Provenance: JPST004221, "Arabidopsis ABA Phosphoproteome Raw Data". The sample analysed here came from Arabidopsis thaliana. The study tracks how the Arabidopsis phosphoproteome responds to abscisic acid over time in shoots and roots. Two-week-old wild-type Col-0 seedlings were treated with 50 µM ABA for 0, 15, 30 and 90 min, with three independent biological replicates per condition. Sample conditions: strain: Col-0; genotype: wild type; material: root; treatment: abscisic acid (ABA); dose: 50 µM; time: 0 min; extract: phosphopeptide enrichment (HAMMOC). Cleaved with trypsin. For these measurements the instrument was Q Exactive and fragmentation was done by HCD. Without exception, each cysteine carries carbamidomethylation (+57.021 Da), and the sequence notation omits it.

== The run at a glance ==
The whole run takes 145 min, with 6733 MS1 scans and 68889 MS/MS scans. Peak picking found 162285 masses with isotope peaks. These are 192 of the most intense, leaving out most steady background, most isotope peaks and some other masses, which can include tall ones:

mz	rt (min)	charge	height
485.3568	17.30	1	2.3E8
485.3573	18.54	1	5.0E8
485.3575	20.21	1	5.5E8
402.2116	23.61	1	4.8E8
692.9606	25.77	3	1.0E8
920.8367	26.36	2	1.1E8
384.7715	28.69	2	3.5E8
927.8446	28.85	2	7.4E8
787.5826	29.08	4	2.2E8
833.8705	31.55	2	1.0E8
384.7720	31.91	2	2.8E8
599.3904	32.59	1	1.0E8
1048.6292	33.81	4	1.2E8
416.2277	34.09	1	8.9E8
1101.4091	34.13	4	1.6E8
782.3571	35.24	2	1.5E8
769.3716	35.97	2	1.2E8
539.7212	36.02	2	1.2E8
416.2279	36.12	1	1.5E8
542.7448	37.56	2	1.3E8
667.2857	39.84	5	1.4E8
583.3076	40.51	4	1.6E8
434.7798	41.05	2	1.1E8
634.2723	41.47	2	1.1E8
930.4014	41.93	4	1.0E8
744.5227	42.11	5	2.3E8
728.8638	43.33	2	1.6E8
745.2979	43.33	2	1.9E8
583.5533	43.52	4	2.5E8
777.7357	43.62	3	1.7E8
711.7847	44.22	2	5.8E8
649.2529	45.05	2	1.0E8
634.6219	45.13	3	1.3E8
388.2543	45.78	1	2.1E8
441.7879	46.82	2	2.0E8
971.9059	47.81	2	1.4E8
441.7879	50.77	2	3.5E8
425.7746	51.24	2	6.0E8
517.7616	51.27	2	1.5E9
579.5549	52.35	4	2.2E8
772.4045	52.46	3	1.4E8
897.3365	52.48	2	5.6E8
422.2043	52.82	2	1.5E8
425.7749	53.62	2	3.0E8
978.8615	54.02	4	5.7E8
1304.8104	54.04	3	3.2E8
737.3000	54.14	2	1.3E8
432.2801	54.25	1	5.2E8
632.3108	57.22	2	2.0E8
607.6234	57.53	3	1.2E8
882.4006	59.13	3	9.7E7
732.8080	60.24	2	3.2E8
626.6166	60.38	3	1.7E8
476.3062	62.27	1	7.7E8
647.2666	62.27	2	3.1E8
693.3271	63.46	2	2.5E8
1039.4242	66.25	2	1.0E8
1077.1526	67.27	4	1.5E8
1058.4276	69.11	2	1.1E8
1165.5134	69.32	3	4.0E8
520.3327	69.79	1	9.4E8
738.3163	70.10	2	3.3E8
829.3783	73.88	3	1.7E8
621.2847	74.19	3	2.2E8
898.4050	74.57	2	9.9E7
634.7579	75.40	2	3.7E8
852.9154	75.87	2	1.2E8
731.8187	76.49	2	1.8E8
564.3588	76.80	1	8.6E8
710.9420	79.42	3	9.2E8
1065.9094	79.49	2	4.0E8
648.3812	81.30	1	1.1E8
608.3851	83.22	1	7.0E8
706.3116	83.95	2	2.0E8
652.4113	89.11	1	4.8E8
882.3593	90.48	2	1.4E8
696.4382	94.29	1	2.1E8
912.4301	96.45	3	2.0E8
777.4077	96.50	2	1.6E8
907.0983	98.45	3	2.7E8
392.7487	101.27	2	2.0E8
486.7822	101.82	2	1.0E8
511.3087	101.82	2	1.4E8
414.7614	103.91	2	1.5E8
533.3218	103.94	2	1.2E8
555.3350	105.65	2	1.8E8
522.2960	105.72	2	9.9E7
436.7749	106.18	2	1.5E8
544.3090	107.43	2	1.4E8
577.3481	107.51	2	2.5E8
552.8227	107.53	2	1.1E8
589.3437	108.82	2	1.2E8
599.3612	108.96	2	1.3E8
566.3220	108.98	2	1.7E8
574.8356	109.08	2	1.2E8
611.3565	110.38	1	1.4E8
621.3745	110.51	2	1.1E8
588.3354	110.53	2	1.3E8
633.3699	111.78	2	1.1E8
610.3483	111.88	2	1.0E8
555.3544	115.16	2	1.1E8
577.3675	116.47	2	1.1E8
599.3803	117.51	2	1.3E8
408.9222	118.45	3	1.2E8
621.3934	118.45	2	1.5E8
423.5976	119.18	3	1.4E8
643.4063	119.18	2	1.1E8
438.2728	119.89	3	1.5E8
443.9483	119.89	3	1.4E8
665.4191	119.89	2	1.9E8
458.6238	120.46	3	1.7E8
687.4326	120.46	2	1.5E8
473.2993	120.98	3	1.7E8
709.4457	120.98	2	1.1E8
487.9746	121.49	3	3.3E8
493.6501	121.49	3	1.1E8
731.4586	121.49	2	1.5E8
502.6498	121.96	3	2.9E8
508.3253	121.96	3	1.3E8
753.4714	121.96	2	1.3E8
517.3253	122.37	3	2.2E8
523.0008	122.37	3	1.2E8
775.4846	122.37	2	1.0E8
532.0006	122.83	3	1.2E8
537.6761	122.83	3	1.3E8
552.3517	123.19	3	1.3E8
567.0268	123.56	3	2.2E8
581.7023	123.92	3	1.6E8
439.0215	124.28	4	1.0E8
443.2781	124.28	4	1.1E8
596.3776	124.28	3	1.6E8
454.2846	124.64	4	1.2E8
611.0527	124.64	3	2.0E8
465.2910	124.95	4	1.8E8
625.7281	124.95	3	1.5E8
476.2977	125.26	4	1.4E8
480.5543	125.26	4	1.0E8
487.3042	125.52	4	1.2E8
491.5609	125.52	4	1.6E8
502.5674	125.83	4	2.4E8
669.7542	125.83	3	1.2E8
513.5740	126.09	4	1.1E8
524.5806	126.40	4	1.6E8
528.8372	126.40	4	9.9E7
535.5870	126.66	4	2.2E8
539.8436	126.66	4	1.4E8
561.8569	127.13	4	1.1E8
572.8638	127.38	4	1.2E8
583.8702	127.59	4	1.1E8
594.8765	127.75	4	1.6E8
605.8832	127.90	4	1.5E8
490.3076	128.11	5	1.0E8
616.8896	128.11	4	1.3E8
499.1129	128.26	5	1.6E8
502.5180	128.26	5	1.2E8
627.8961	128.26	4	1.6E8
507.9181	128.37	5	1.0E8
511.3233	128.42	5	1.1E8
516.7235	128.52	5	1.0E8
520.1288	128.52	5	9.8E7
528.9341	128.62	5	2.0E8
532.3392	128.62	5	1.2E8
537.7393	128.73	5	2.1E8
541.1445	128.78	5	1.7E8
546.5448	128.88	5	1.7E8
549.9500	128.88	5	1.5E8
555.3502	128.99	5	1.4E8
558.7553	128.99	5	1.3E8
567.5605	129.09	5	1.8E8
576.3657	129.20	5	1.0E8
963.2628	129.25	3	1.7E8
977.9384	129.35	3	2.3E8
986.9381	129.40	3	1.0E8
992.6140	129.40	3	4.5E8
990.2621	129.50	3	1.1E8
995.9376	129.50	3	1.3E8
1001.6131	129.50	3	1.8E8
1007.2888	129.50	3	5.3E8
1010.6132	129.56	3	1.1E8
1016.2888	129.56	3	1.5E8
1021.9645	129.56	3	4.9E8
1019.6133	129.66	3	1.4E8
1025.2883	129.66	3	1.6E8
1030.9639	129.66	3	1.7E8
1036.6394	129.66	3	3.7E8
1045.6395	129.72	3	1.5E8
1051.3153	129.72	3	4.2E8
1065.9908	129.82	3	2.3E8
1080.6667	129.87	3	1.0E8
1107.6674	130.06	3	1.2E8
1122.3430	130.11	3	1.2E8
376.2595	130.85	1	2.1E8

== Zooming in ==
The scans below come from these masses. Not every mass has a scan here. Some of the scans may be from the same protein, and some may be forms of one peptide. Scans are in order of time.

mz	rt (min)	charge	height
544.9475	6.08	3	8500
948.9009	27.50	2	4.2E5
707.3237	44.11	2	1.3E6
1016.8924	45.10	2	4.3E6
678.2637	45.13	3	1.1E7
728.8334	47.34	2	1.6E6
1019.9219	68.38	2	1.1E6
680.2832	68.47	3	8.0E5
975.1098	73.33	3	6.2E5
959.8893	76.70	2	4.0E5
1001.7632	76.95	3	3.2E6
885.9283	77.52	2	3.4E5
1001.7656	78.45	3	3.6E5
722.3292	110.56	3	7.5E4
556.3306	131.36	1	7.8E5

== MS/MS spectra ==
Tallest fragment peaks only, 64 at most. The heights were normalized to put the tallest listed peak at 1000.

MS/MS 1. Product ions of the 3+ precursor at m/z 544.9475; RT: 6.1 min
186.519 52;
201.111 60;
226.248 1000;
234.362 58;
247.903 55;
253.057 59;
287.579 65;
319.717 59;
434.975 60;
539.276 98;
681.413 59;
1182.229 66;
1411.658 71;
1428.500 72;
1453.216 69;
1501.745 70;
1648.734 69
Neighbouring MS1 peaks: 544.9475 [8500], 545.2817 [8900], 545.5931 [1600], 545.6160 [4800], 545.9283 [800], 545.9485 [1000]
Peak annotations: none made
Call: unassigned

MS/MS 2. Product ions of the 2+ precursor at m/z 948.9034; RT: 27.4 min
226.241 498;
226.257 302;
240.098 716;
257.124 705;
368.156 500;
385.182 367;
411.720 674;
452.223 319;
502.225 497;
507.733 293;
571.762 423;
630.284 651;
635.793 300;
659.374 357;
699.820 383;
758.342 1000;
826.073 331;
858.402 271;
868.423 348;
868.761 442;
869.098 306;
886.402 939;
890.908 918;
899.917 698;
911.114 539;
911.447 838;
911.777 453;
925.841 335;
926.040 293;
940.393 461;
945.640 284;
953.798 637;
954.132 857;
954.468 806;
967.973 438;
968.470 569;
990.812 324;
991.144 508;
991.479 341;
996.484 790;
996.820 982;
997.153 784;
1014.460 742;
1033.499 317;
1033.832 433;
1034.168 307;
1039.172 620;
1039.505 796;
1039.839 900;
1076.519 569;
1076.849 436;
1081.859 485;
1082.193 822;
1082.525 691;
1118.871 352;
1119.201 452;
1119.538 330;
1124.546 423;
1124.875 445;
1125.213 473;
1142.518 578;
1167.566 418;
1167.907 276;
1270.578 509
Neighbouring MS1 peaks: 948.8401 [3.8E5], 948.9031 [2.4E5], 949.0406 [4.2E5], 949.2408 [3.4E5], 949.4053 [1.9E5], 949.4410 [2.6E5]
Peak annotations: y6 (659.374), b4 (452.223), precursor-H3PO4²⁺ (899.917), precursor-NH3²⁺ (940.393)
Call: SNIHDESNSSS(ph)PTSNLK
How sure: 25%
Competing matches: SNIHDESNS(ph)SSPTSNLK, probability 10%; SNIHDES(ph)NSSSPTSNLK, probability 10%; SNIHDESNSS(ph)SPTSNLK, probability 10%; none of these, probability 45%
Protein: hypothetical protein (At4g29790, A0A178V846), if the peptide is right

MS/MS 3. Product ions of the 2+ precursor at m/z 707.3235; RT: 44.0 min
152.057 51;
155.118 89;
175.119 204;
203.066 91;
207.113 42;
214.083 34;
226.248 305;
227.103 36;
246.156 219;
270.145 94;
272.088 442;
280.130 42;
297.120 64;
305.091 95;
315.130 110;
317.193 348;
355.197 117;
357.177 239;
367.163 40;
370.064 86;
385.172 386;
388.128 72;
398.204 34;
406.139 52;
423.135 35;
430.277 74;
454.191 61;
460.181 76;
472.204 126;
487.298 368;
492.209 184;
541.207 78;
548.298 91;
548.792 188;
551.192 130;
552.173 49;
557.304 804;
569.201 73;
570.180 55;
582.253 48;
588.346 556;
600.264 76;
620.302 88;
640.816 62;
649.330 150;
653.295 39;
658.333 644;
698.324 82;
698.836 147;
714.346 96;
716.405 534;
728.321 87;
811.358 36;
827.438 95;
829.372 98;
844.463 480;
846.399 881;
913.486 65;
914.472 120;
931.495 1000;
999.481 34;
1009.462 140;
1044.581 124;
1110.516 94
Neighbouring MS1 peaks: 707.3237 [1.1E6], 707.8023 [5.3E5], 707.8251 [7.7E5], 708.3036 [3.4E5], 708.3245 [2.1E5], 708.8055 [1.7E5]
Peak annotations: y1 (175.119), y2 (246.156), y3 (317.193), y4 (430.277), y5 (487.298), y6 (588.346), y7 (716.405), y8 (844.463), y9 (931.495), y10 (1044.581), b2 (203.066), b3 (370.064), b5 (570.180), y8-NH3 (827.438), y9-H2O (913.486), y9-NH3 (914.472), y11-H3PO4²⁺ (557.304), b3-H3PO4 (272.088), b4-H3PO4 (385.172), b5-H3PO4 (472.204), b5-H2O (552.173), b6-H3PO4 (600.264), b7-H3PO4 (728.321), b8-H3PO4 (829.372), b10-H3PO4 (999.481), precursor-H3PO4²⁺ (658.333)
Call: SDS(ph)LSQQTGLAAR
How sure: 98%
Protein: hypothetical protein (At4g29790, A0A178V846)
Likely co-fragmented peptide: SGCTYPEKPDFN/2 at m/z 707.80, with y2 (280.130), b3 (305.091), b4 (406.139), y4 (492.209), b5 (569.201), y5 (620.302), y7 (846.399), y8 (1009.462), y9 (1110.516)

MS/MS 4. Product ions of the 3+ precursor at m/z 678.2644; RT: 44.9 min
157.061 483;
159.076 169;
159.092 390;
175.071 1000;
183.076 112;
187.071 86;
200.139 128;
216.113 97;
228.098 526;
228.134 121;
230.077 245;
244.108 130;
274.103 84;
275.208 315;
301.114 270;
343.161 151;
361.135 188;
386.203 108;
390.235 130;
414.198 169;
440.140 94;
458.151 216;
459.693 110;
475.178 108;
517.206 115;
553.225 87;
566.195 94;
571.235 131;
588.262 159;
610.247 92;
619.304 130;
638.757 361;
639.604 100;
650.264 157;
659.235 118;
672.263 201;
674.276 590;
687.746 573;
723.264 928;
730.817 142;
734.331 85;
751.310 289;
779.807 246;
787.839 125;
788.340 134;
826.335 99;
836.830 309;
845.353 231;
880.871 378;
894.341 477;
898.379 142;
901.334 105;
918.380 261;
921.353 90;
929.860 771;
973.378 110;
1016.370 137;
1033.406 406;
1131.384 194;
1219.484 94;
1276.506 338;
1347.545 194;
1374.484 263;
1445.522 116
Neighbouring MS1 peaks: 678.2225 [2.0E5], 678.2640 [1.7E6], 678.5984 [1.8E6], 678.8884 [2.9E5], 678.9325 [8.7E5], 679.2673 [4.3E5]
Peak annotations: y2 (275.208), y3 (390.235), y5 (619.304), y6 (734.331), y7 (901.334), y9 (1131.384), y9²⁺ (566.195), y10²⁺ (659.235), y11 (1374.484), y11²⁺ (687.746), y12 (1445.522), y12²⁺ (723.264), y13²⁺ (779.807), y14²⁺ (836.830), y15²⁺ (894.341), y16²⁺ (929.860), y17²⁺ (973.378), b2 (175.071), b4 (361.135), b5 (475.178), b6 (588.262), y8-H3PO4 (918.380), y8-H3PO4²⁺ (459.693), y9-H3PO4 (1033.406), y9-H3PO4²⁺ (517.206), y10-H3PO4 (1219.484), y10-H3PO4²⁺ (610.247), y11-H3PO4 (1276.506), y11-H3PO4²⁺ (638.757), y12-H3PO4 (1347.545), y12-H3PO4²⁺ (674.276), y13-H3PO4²⁺ (730.817), y14-H3PO4²⁺ (787.839), y15-H3PO4²⁺ (845.353), y16-H3PO4²⁺ (880.871), y16-NH3²⁺ (921.353), b2-H2O (157.061), b3-H2O (228.098), b5-NH3 (458.151), b6-NH3 (571.235), precursor-H2O³⁺ (672.263), internal SA (159.076), internal AD (187.071), internal NL-CO (200.139), internal GW-CO (216.113), internal NL (228.134), internal DN (230.077), internal GW (244.108), internal SAD (274.103), internal ADN (301.114), internal DNL (343.161), internal ADNL (414.198), imm W (159.092), y14-H3PO4²⁺+i (788.340)
Call: SSADNLAGWDDS(ph)DNDDKK
How sure: 99%
Protein: Uncharacterized protein At5g23890 (At5g23890, Q8H149)

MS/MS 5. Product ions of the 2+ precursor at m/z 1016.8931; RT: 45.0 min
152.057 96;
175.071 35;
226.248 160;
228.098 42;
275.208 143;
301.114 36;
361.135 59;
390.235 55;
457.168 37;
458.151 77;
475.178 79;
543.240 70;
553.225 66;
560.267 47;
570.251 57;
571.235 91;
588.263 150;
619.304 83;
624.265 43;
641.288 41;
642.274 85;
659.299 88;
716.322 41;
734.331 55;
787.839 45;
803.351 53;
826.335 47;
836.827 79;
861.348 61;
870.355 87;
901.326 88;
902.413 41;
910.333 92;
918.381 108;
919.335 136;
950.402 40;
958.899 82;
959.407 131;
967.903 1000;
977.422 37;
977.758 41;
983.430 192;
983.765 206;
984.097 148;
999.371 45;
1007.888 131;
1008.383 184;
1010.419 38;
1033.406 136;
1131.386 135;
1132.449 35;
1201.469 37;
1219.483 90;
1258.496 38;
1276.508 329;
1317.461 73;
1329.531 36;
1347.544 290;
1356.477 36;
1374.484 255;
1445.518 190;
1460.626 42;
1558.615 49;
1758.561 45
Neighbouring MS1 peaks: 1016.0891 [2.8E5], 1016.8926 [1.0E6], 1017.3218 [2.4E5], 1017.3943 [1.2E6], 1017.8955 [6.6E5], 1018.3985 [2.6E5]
Same neutral mass as scan 4, at another charge and at about the same time. Shared peaks include scan 4's y3, y5, y6, y7, y9, y11, y12 and y14²⁺.
Peak annotations: y2 (275.208), y3 (390.235), y5 (619.304), y6 (734.331), y7 (901.326), y9 (1131.386), y10 (1317.461), y11 (1374.484), y12 (1445.518), y13 (1558.615), y14²⁺ (836.827), b2 (175.071), b4 (361.135), b5 (475.178), b6 (588.263), b7 (659.299), b8 (716.322), b11 (1132.449), b16 (1758.561), y7-H3PO4 (803.351), y8-H3PO4 (918.381), y9-H3PO4 (1033.406), y10-H3PO4 (1219.483), y11-H3PO4 (1276.508), y11-H2O (1356.477), y12-H3PO4 (1347.544), y13-H3PO4 (1460.626), y14-H3PO4²⁺ (787.839), b3-H2O (228.098), b5-H2O (457.168), b5-NH3 (458.151), b6-H2O (570.251), b6-NH3 (571.235), b7-H2O (641.288), b7-NH3 (642.274), b12-H3PO4 (1201.469), a6 (560.267), precursor-H3PO4²⁺ (967.903), precursor-H2O²⁺ (1007.888), precursor-NH3²⁺ (1008.383), internal ADN (301.114)
Call: SSADNLAGWDDS(ph)DNDDKK
How sure: 99%
Protein: Uncharacterized protein At5g23890 (At5g23890, Q8H149)

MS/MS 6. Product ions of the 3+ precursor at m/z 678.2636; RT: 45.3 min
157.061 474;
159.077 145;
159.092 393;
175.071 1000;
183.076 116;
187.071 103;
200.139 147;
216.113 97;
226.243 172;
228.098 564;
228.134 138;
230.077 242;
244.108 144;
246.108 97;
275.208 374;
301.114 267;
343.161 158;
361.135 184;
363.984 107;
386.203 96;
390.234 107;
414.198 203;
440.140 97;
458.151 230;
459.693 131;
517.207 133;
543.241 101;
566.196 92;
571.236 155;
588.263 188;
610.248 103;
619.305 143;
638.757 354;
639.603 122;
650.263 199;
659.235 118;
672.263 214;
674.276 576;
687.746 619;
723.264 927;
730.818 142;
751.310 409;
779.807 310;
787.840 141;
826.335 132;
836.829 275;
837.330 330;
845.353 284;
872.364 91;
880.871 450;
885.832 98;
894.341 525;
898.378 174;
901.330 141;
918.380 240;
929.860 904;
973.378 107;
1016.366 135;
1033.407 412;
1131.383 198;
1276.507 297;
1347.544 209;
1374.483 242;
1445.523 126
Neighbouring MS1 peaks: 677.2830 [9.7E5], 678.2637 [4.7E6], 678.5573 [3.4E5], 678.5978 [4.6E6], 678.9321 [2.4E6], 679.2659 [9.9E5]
Same precursor as scan 4 and at about the same time. Recurring here: scan 4's y11²⁺, y12, y12²⁺, y13²⁺, y14²⁺, y15²⁺, y16²⁺ and y17²⁺.
Peak annotations: y2 (275.208), y3 (390.234), y5 (619.305), y7 (901.330), y8 (1016.366), y9 (1131.383), y9²⁺ (566.196), y10²⁺ (659.235), y11 (1374.483), y11²⁺ (687.746), y12 (1445.523), y12²⁺ (723.264), y13²⁺ (779.807), y14²⁺ (836.829), y15²⁺ (894.341), y16²⁺ (929.860), y17²⁺ (973.378), b2 (175.071), b3 (246.108), b4 (361.135), b6 (588.263), y8-H3PO4 (918.380), y8-H3PO4²⁺ (459.693), y9-H3PO4 (1033.407), y9-H3PO4²⁺ (517.207), y10-H3PO4²⁺ (610.248), y11-H3PO4 (1276.507), y11-H3PO4²⁺ (638.757), y12-H3PO4 (1347.544), y12-H3PO4²⁺ (674.276), y13-H3PO4²⁺ (730.818), y14-H3PO4²⁺ (787.840), y15-H3PO4²⁺ (845.353), y15-NH3²⁺ (885.832), y16-H3PO4²⁺ (880.871), b2-H2O (157.061), b3-H2O (228.098), b5-NH3 (458.151), b6-NH3 (571.236), precursor-H2O³⁺ (672.263), internal SA (159.077), internal AD (187.071), internal NL-CO (200.139), internal GW-CO (216.113), internal NL (228.134), internal DN (230.077), internal GW (244.108), internal ADN (301.114), internal DNL (343.161), internal ADNL (414.198), imm W (159.092), y14²⁺+i (837.330)
Call: SSADNLAGWDDS(ph)DNDDKK
How sure: 99%
Protein: Uncharacterized protein At5g23890 (At5g23890, Q8H149)

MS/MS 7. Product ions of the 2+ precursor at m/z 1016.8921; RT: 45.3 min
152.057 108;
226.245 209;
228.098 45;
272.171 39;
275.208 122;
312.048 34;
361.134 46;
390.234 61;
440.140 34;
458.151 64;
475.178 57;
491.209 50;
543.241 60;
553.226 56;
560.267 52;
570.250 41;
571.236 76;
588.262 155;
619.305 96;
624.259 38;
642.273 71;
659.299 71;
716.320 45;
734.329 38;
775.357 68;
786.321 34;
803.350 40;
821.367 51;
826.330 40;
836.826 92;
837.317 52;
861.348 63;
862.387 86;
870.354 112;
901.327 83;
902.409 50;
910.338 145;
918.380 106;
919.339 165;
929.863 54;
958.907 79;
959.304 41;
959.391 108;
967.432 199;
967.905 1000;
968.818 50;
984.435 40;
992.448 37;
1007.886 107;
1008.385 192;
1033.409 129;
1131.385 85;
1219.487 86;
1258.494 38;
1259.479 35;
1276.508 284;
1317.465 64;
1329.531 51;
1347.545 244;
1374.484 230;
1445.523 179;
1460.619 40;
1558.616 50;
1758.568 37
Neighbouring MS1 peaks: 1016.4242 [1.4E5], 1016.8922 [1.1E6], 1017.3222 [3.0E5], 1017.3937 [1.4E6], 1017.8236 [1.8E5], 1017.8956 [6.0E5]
The same neutral mass as scan 6, in a different charge state and at about the same time. The peaks in common include that scan's y3, y5, y7, y9, y11, y12, y14²⁺ and y16²⁺.
Peak annotations: y2 (275.208), y3 (390.234), y5 (619.305), y6 (734.329), y7 (901.327), y9 (1131.385), y10 (1317.465), y11 (1374.484), y12 (1445.523), y13 (1558.616), y14²⁺ (836.826), y16²⁺ (929.863), b4 (361.134), b5 (475.178), b6 (588.262), b7 (659.299), b8 (716.320), b9 (902.409), b16 (1758.568), y7-H3PO4 (803.350), y8-H3PO4 (918.380), y9-H3PO4 (1033.409), y10-H3PO4 (1219.487), y11-H3PO4 (1276.508), y12-H3PO4 (1347.545), y13-H3PO4 (1460.619), b3-H2O (228.098), b5-NH3 (458.151), b6-H2O (570.250), b6-NH3 (571.236), b7-NH3 (642.273), a6 (560.267), precursor-H3PO4²⁺ (967.905), precursor-H2O²⁺ (1007.886), precursor-NH3²⁺ (1008.385)
Call: SSADNLAGWDDS(ph)DNDDKK
How sure: 99%
Protein: Uncharacterized protein At5g23890 (At5g23890, Q8H149)

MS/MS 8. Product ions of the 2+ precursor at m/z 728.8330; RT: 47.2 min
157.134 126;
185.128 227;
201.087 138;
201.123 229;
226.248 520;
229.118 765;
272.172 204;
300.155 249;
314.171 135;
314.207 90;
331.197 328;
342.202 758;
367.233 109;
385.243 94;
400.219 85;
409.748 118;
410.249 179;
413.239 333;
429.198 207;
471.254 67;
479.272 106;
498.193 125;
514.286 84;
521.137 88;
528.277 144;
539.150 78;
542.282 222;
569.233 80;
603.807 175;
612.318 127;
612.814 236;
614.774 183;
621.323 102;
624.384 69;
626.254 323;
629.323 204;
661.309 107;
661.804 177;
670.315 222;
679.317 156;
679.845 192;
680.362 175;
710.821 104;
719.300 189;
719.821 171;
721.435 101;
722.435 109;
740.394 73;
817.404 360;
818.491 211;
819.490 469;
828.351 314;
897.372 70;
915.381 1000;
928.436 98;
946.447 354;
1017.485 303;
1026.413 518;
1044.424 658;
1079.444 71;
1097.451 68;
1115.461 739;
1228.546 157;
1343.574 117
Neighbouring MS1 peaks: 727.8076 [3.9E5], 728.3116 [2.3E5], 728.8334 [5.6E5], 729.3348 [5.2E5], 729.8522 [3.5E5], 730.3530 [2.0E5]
Peak annotations: y3 (331.197), y4 (498.193), y5 (569.233), y6 (626.254), y8 (828.351), y9 (915.381), y10 (1044.424), y11 (1115.461), y12 (1228.546), y12²⁺ (614.774), y13 (1343.574), b2 (229.118), b3 (342.202), b4 (413.239), b5 (542.282), y3-NH3 (314.171), y4-H3PO4 (400.219), y5-H3PO4 (471.254), y6-H3PO4 (528.277), y9-H3PO4 (817.404), y9-H2O (897.372), y10-H3PO4 (946.447), y10-H2O (1026.413), y11-H3PO4 (1017.485), y11-H2O (1097.451), a2 (201.123), a3 (314.207), a4 (385.243), a5 (514.286), precursor-H3PO4²⁺ (679.845), precursor-H2O²⁺ (719.821), internal LA-CO (157.134), internal LA (185.128), internal AE (201.087), internal DLA (300.155), internal DLAE (429.198)
Call: LDLAESTTGAS(ph)PSK
How sure: 95%
Competing matches: LDLAESTTGASPS(ph)K, probability 5%
Protein: N-lysine methyltransferase (At3g56570, A0A1I9LQY7)

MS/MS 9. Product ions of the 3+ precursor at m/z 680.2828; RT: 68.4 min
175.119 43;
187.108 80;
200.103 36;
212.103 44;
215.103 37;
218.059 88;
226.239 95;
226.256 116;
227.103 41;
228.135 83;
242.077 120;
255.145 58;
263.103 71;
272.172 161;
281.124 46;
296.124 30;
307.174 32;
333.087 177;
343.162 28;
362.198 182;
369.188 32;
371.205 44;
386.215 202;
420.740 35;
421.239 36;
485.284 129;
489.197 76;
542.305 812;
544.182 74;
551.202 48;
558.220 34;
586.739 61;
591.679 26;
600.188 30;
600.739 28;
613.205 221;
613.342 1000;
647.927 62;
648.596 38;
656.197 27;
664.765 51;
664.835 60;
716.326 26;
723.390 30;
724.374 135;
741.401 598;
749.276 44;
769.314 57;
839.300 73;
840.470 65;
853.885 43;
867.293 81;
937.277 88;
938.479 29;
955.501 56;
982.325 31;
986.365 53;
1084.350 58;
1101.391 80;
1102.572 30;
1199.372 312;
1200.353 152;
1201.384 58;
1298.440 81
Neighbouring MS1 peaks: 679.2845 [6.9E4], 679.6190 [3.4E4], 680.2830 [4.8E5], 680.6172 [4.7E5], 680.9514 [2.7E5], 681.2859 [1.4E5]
Peak annotations: y1 (175.119), y2 (272.172), y3 (386.215), y4 (485.284), y5 (542.305), y6 (613.342), y6²⁺ (307.174), y7 (741.401), y7²⁺ (371.205), y8 (840.470), y8²⁺ (420.740), y9 (955.501), y10 (1102.572), y12²⁺ (664.835), y15²⁺ (853.885), b2 (218.059), b3 (333.087), b5 (544.182), b8 (937.277), b9 (1084.350), b10 (1199.372), b11 (1298.440), y2-NH3 (255.145), y3-NH3 (369.188), y7-NH3 (724.374), y9-NH3 (938.479), b6-H3PO4 (613.205), b8-H3PO4 (839.300), b9-H3PO4 (986.365), b10-H3PO4 (1101.391), internal DV-CO (187.108), internal QA (200.103), internal PN (212.103), internal DV (215.103), internal PE (227.103), internal VQ (228.135), internal FD (263.103), internal DVQ (343.162), internal PEFD (489.197), internal PEFDVQ (716.326), y8²⁺+i (421.239)
Call: GCDPNS(ph)PEFDVQAGVNPR
How sure: 99%
Protein: CCR4-NOT transcription complex subunit 11 (AN1_LOCUS22628, A0A654G253)

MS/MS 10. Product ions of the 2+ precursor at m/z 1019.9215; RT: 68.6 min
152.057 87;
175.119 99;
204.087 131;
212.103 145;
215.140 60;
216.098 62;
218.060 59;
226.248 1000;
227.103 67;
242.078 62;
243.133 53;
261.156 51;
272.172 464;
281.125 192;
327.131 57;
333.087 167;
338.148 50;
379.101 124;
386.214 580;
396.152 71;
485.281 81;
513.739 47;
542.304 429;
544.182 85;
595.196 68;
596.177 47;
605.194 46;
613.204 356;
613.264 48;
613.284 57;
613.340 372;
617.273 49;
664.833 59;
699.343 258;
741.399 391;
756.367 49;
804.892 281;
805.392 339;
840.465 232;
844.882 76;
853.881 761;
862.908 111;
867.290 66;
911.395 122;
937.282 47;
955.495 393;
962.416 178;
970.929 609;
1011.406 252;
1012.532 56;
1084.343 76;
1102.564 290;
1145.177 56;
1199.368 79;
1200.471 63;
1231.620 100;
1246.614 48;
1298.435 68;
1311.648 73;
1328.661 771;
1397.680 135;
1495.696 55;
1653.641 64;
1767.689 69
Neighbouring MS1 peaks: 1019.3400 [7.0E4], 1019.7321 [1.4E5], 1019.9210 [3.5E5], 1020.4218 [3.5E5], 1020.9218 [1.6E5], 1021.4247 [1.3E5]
The same neutral mass as scan 9, at another charge and at about the same time. The peaks in common include scan 9's y5, y6, y7, y8, y9, y10, y12²⁺ and y15²⁺.
Peak annotations: y1 (175.119), y2 (272.172), y3 (386.214), y4 (485.281), y5 (542.304), y6 (613.340), y7 (741.399), y8 (840.465), y9 (955.495), y10 (1102.564), y12 (1328.661), y12²⁺ (664.833), y15²⁺ (853.881), y16²⁺ (911.395), b2 (218.060), b3 (333.087), b5 (544.182), b8 (937.282), b9 (1084.343), b10 (1199.368), b11 (1298.435), y13-H3PO4 (1397.680), y13-H3PO4²⁺ (699.343), y14-H3PO4²⁺ (756.367), y15-H3PO4²⁺ (804.892), y15-H2O²⁺ (844.882), b6-H3PO4 (613.204), b11-H3PO4 (1200.471), precursor-H3PO4²⁺ (970.929), precursor-NH3²⁺ (1011.406), internal PN (212.103), internal PE (227.103), internal DPN (327.131), internal PNS(ph) (379.101), internal PNS(ph)PE (605.194), y15-H3PO4²⁺+i (805.392)
Call: GCDPNS(ph)PEFDVQAGVNPR
How sure: 99%
Protein: CCR4-NOT transcription complex subunit 11 (AN1_LOCUS22628, A0A654G253)

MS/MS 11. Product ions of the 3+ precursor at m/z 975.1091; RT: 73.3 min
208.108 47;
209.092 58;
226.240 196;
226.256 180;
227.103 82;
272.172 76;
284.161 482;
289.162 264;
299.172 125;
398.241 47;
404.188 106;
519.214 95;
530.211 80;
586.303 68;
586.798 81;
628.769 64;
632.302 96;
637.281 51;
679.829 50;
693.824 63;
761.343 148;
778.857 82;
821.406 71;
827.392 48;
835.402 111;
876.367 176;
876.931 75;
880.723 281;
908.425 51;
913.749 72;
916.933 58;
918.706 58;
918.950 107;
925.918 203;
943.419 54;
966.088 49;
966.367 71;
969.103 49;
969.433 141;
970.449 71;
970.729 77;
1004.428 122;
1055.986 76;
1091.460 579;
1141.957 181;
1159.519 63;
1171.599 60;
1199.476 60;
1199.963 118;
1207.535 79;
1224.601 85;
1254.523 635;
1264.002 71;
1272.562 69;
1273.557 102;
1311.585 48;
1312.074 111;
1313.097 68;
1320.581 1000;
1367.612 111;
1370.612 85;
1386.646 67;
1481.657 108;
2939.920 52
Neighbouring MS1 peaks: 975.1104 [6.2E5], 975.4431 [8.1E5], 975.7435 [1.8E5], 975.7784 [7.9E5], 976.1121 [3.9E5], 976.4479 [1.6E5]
Peak annotations: y2 (289.162), y3 (404.188), y4 (519.214), y5 (632.302), y6 (761.343), y7 (876.367), y8 (1004.428), y9 (1091.460), y10 (1254.523), y11 (1367.612), y12 (1481.657), y18²⁺ (1055.986), y21²⁺ (1207.535), y23²⁺ (1320.581), y23³⁺ (880.723), y24³⁺ (913.749), b3 (284.161), b15²⁺ (778.857), b16²⁺ (835.402), b17²⁺ (916.933), y23-NH3²⁺ (1312.074), b17-NH3²⁺ (908.425), precursor-H2O³⁺ (969.103), precursor-NH3³⁺ (969.433), internal PE-H2O (209.092), internal PE (227.103), internal PESTD (530.211)
Call: SPVPESTDGSKDELNIYSQDELDDNR
How sure: 99%
Protein: Uncharacterized protein At5g23890 (At5g23890, Q8H149)

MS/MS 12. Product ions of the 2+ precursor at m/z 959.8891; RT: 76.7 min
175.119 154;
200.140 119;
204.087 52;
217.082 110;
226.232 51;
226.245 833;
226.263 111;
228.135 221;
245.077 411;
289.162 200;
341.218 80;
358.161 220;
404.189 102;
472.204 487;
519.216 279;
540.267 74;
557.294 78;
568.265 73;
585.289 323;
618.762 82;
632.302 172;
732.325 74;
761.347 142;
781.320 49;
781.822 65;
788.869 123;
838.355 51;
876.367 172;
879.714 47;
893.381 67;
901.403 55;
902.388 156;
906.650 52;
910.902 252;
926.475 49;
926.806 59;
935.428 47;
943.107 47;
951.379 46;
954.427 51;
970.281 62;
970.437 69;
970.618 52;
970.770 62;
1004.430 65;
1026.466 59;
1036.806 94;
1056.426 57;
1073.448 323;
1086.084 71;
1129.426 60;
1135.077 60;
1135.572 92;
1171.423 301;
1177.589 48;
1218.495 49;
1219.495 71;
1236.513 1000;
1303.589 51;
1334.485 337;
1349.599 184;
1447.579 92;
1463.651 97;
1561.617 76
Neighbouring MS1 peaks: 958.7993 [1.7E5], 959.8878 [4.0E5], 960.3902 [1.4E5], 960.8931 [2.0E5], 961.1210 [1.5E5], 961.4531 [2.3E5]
Relative to scan 11, this peptide measures about 1004.54 Da lighter. Recurring here: that scan's y2, y3, y4, y5, y6, y7 and y8.
Peak annotations: y1 (175.119), y2 (289.162), y3 (404.189), y4 (519.216), y5 (632.302), y6 (761.347), y7 (876.367), y8 (1004.430), y9 (1171.423), y10 (1334.485), y11 (1447.579), y12 (1561.617), y12²⁺ (781.320), b2 (245.077), b3 (358.161), b4 (472.204), b5 (585.289), y9-H3PO4 (1073.448), y10-H3PO4 (1236.513), y10-H3PO4²⁺ (618.762), y11-H3PO4 (1349.599), y12-H3PO4 (1463.651), y12-H3PO4²⁺ (732.325), y13-H3PO4²⁺ (788.869), b5-NH3 (568.265), a2 (217.082), a5 (557.294), precursor-H3PO4²⁺ (910.902), precursor-NH3²⁺ (951.379), internal LN-CO (200.140), internal LN (228.135), internal LNI (341.218), y12²⁺+i (781.822)
Call: DELNIYS(ph)QDELDDNR
How sure: 99%
Protein: Uncharacterized protein At5g23890 (At5g23890, Q8H149)

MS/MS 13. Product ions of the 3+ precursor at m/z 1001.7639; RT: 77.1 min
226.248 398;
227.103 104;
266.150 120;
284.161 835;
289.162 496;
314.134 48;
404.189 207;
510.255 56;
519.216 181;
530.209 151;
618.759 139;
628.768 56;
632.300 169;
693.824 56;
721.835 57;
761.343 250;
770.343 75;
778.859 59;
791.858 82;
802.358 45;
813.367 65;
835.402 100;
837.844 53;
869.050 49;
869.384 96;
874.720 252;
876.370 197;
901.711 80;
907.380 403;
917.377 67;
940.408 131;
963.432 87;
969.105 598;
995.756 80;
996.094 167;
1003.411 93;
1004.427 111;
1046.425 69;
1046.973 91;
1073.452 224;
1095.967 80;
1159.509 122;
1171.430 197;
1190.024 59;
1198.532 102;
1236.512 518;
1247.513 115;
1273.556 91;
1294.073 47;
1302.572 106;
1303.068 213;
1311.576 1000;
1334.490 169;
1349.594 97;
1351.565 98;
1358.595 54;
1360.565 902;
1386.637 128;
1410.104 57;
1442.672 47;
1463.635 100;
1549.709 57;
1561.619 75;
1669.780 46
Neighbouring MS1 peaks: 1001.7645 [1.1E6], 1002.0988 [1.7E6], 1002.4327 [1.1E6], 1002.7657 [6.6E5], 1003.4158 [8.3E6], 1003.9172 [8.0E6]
Compared with scan 11, this peptide measures about 79.96 Da heavier. Recurring here: scan 11's b16²⁺, y2, y3, y4, y5, y6, y7 and y8. Moved by the same mass, divided by the ion's charge: scan 11's y9 to 1171.430, y10 to 1334.490, y12 to 1561.619, y18²⁺ to 1095.967, y21²⁺ to 1247.513.
Peak annotations: y2 (289.162), y3 (404.189), y4 (519.216), y5 (632.300), y6 (761.343), y7 (876.370), y8 (1004.427), y9 (1171.430), y10 (1334.490), y12 (1561.619), y18²⁺ (1095.967), y21²⁺ (1247.513), y23²⁺ (1360.565), y23³⁺ (907.380), y24²⁺ (1410.104), y24³⁺ (940.408), b3 (284.161), b5 (510.255), b8 (813.367), b14 (1442.672), b14²⁺ (721.835), b15²⁺ (778.859), b16 (1669.780), b16²⁺ (835.402), y9-H3PO4 (1073.452), y10-H3PO4 (1236.512), y10-H3PO4²⁺ (618.759), y11-H3PO4 (1349.594), y12-H3PO4 (1463.635), y18-H3PO4²⁺ (1046.973), y21-H3PO4²⁺ (1198.532), y23-H2O²⁺ (1351.565), b3-H2O (266.150), b13-H2O (1311.576), b15-NH3²⁺ (770.343), precursor-H3PO4³⁺ (969.105), precursor-H2O³⁺ (995.756), precursor-NH3³⁺ (996.094), internal PE (227.103), internal PES (314.134), internal PESTD (530.209)
Call: SPVPESTDGSKDELNIYS(ph)QDELDDNR
How sure: 99%
Protein: Uncharacterized protein At5g23890 (At5g23890, Q8H149)

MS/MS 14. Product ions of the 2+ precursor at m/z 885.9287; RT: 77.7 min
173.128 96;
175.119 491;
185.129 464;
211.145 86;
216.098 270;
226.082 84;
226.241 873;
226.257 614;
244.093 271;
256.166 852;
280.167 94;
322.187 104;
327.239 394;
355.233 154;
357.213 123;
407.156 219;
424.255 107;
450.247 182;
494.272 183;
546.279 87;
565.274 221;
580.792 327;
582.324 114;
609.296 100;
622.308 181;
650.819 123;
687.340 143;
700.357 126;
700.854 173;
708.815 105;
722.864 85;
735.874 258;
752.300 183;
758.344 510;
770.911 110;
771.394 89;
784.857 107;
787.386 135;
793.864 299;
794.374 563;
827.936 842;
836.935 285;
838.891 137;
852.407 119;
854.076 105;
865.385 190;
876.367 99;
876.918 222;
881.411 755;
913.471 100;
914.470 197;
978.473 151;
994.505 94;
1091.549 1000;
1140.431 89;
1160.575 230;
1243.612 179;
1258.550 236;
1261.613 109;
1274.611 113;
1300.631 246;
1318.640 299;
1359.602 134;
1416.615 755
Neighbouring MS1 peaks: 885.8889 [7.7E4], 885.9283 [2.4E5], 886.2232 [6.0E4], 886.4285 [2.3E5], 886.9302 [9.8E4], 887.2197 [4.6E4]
Peak annotations: y1 (175.119), y2 (322.187), y3 (450.247), y4 (565.274), y6 (794.374), y7 (881.411), y8 (994.505), y9 (1091.549), y9²⁺ (546.279), y10 (1258.550), y11 (1359.602), y12 (1416.615), y12²⁺ (708.815), y13²⁺ (758.344), y14²⁺ (793.864), b2 (185.129), b3 (256.166), b4 (355.233), y10-H3PO4 (1160.575), y10-H3PO4²⁺ (580.792), y11-H3PO4 (1261.613), y12-H3PO4 (1318.640), y14-H2O²⁺ (784.857), b7-H3PO4 (582.324), a4 (327.239), precursor-H3PO4²⁺ (836.935), precursor-H2O²⁺ (876.918), internal PL (211.145), internal QD-CO (216.098), internal QD (244.093)
Call: IAAVGTS(ph)PLSTQDQFR
How sure: 99%
Protein: hypothetical protein (AT9943_LOCUS11292, A0A7G2EJ78)

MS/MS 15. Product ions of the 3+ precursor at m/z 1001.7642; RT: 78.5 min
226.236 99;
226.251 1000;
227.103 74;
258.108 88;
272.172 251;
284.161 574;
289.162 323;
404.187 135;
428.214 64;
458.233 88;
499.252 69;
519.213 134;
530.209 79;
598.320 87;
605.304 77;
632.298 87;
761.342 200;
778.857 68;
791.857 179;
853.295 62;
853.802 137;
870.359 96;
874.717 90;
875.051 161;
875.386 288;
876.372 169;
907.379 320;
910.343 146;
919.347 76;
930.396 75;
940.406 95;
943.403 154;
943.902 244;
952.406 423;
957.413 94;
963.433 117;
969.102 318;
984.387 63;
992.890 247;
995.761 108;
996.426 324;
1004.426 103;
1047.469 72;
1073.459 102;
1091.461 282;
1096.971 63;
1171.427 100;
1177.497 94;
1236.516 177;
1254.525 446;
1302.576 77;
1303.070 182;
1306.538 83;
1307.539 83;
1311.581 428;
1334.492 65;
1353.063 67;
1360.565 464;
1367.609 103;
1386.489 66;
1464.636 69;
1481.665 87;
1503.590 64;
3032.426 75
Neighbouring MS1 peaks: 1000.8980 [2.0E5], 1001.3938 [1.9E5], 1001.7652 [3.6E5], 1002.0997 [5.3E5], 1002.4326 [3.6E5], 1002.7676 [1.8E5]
Peak annotations: y2 (289.162), y3 (404.187), y4 (519.213), y5 (632.298), y6 (761.342), y7 (876.372), y8 (1004.426), y9 (1091.461), y10 (1254.525), y11 (1367.609), y12 (1481.665), y23²⁺ (1360.565), y23³⁺ (907.379), y24³⁺ (940.406), b3 (284.161), b16²⁺ (875.386), y9-H2O (1073.459), y10-H2O (1236.516), y12-NH3 (1464.636), y18-NH3²⁺ (1047.469), b13-H3PO4 (1311.581), b21-H2O²⁺ (1177.497), precursor-H3PO4³⁺ (969.102), precursor-H2O³⁺ (995.761), internal PE (227.103)
Call: SPVPES(ph)TDGSKDELNIYSQDELDDNR
How sure: 40%
Competing matches: SPVPESTDGS(ph)KDELNIYSQDELDDNR, probability 30%; SPVPEST(ph)DGSKDELNIYSQDELDDNR, probability 20%
Protein: Uncharacterized protein At5g23890 (At5g23890, Q8H149)

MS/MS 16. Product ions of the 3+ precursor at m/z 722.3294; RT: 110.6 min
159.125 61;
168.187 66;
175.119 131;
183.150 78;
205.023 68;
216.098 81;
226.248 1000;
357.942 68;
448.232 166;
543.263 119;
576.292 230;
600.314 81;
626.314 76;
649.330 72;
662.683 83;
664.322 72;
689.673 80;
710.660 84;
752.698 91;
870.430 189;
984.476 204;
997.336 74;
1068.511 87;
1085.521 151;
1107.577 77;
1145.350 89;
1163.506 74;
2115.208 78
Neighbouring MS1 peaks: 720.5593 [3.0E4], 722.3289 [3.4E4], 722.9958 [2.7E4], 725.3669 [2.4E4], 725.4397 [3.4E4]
Peak annotations: y1 (175.119), y3 (448.232), y4 (576.292), y6 (870.430), y7 (984.476), y8 (1085.521), y8²⁺ (543.263), b11-H2O (1163.506), precursor-H3PO4³⁺ (689.673), internal PIAQTD (626.314)
Call: STS(ph)PIAQTDVTNFFQCLR
How sure: 60%
Competing matches: S(ph)TSPIAQTDVTNFFQCLR, probability 10%; ST(ph)SPIAQTDVTNFFQCLR, probability 10%; STSPIAQT(ph)DVTNFFQCLR, probability 10%
Protein: hypothetical protein (At4g29790, A0A178V846)

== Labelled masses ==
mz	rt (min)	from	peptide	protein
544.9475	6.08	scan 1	no label	-
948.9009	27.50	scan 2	SNIHDESNSSS(ph)PTSNLK (only a guess)	hypothetical protein (A0A178V846), if the peptide is right
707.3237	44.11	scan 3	SDS(ph)LSQQTGLAAR	hypothetical protein (A0A178V846)
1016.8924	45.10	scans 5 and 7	SSADNLAGWDDS(ph)DNDDKK	Uncharacterized protein At5g23890 (Q8H149)
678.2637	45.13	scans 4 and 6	SSADNLAGWDDS(ph)DNDDKK	Uncharacterized protein At5g23890 (Q8H149)
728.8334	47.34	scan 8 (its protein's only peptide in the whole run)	LDLAESTTGAS(ph)PSK (site uncertain)	N-lysine methyltransferase (A0A1I9LQY7) (rests on one peptide)
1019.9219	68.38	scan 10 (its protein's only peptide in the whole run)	GCDPNS(ph)PEFDVQAGVNPR	CCR4-NOT transcription complex subunit 11 (A0A654G253) (rests on one peptide)
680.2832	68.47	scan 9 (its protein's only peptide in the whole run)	GCDPNS(ph)PEFDVQAGVNPR	CCR4-NOT transcription complex subunit 11 (A0A654G253) (rests on one peptide)
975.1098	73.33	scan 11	SPVPESTDGSKDELNIYSQDELDDNR	Uncharacterized protein At5g23890 (Q8H149)
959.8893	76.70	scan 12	DELNIYS(ph)QDELDDNR	Uncharacterized protein At5g23890 (Q8H149)
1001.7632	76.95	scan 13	SPVPESTDGSKDELNIYS(ph)QDELDDNR	Uncharacterized protein At5g23890 (Q8H149)
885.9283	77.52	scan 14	IAAVGTS(ph)PLSTQDQFR	hypothetical protein (A0A7G2EJ78)
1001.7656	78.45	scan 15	SPVPES(ph)TDGSKDELNIYSQDELDDNR (site uncertain)	Uncharacterized protein At5g23890 (Q8H149)
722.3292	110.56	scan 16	STS(ph)PIAQTDVTNFFQCLR (site uncertain)	hypothetical protein (A0A178V846)
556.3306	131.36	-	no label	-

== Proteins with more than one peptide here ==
- Scans 3 and 16: 2 peptides of hypothetical protein (At4g29790, A0A178V846). These scans cover residues 51-68 and 329-341 of its 1211 residues. Scan 2 may belong here too.
- Scans 4, 5, 6, 7, 11, 12, 13 and 15: 3 peptides of Uncharacterized protein At5g23890 (At5g23890, Q8H149). These scans cover residues 65-82 and 371-396 of its 946 residues.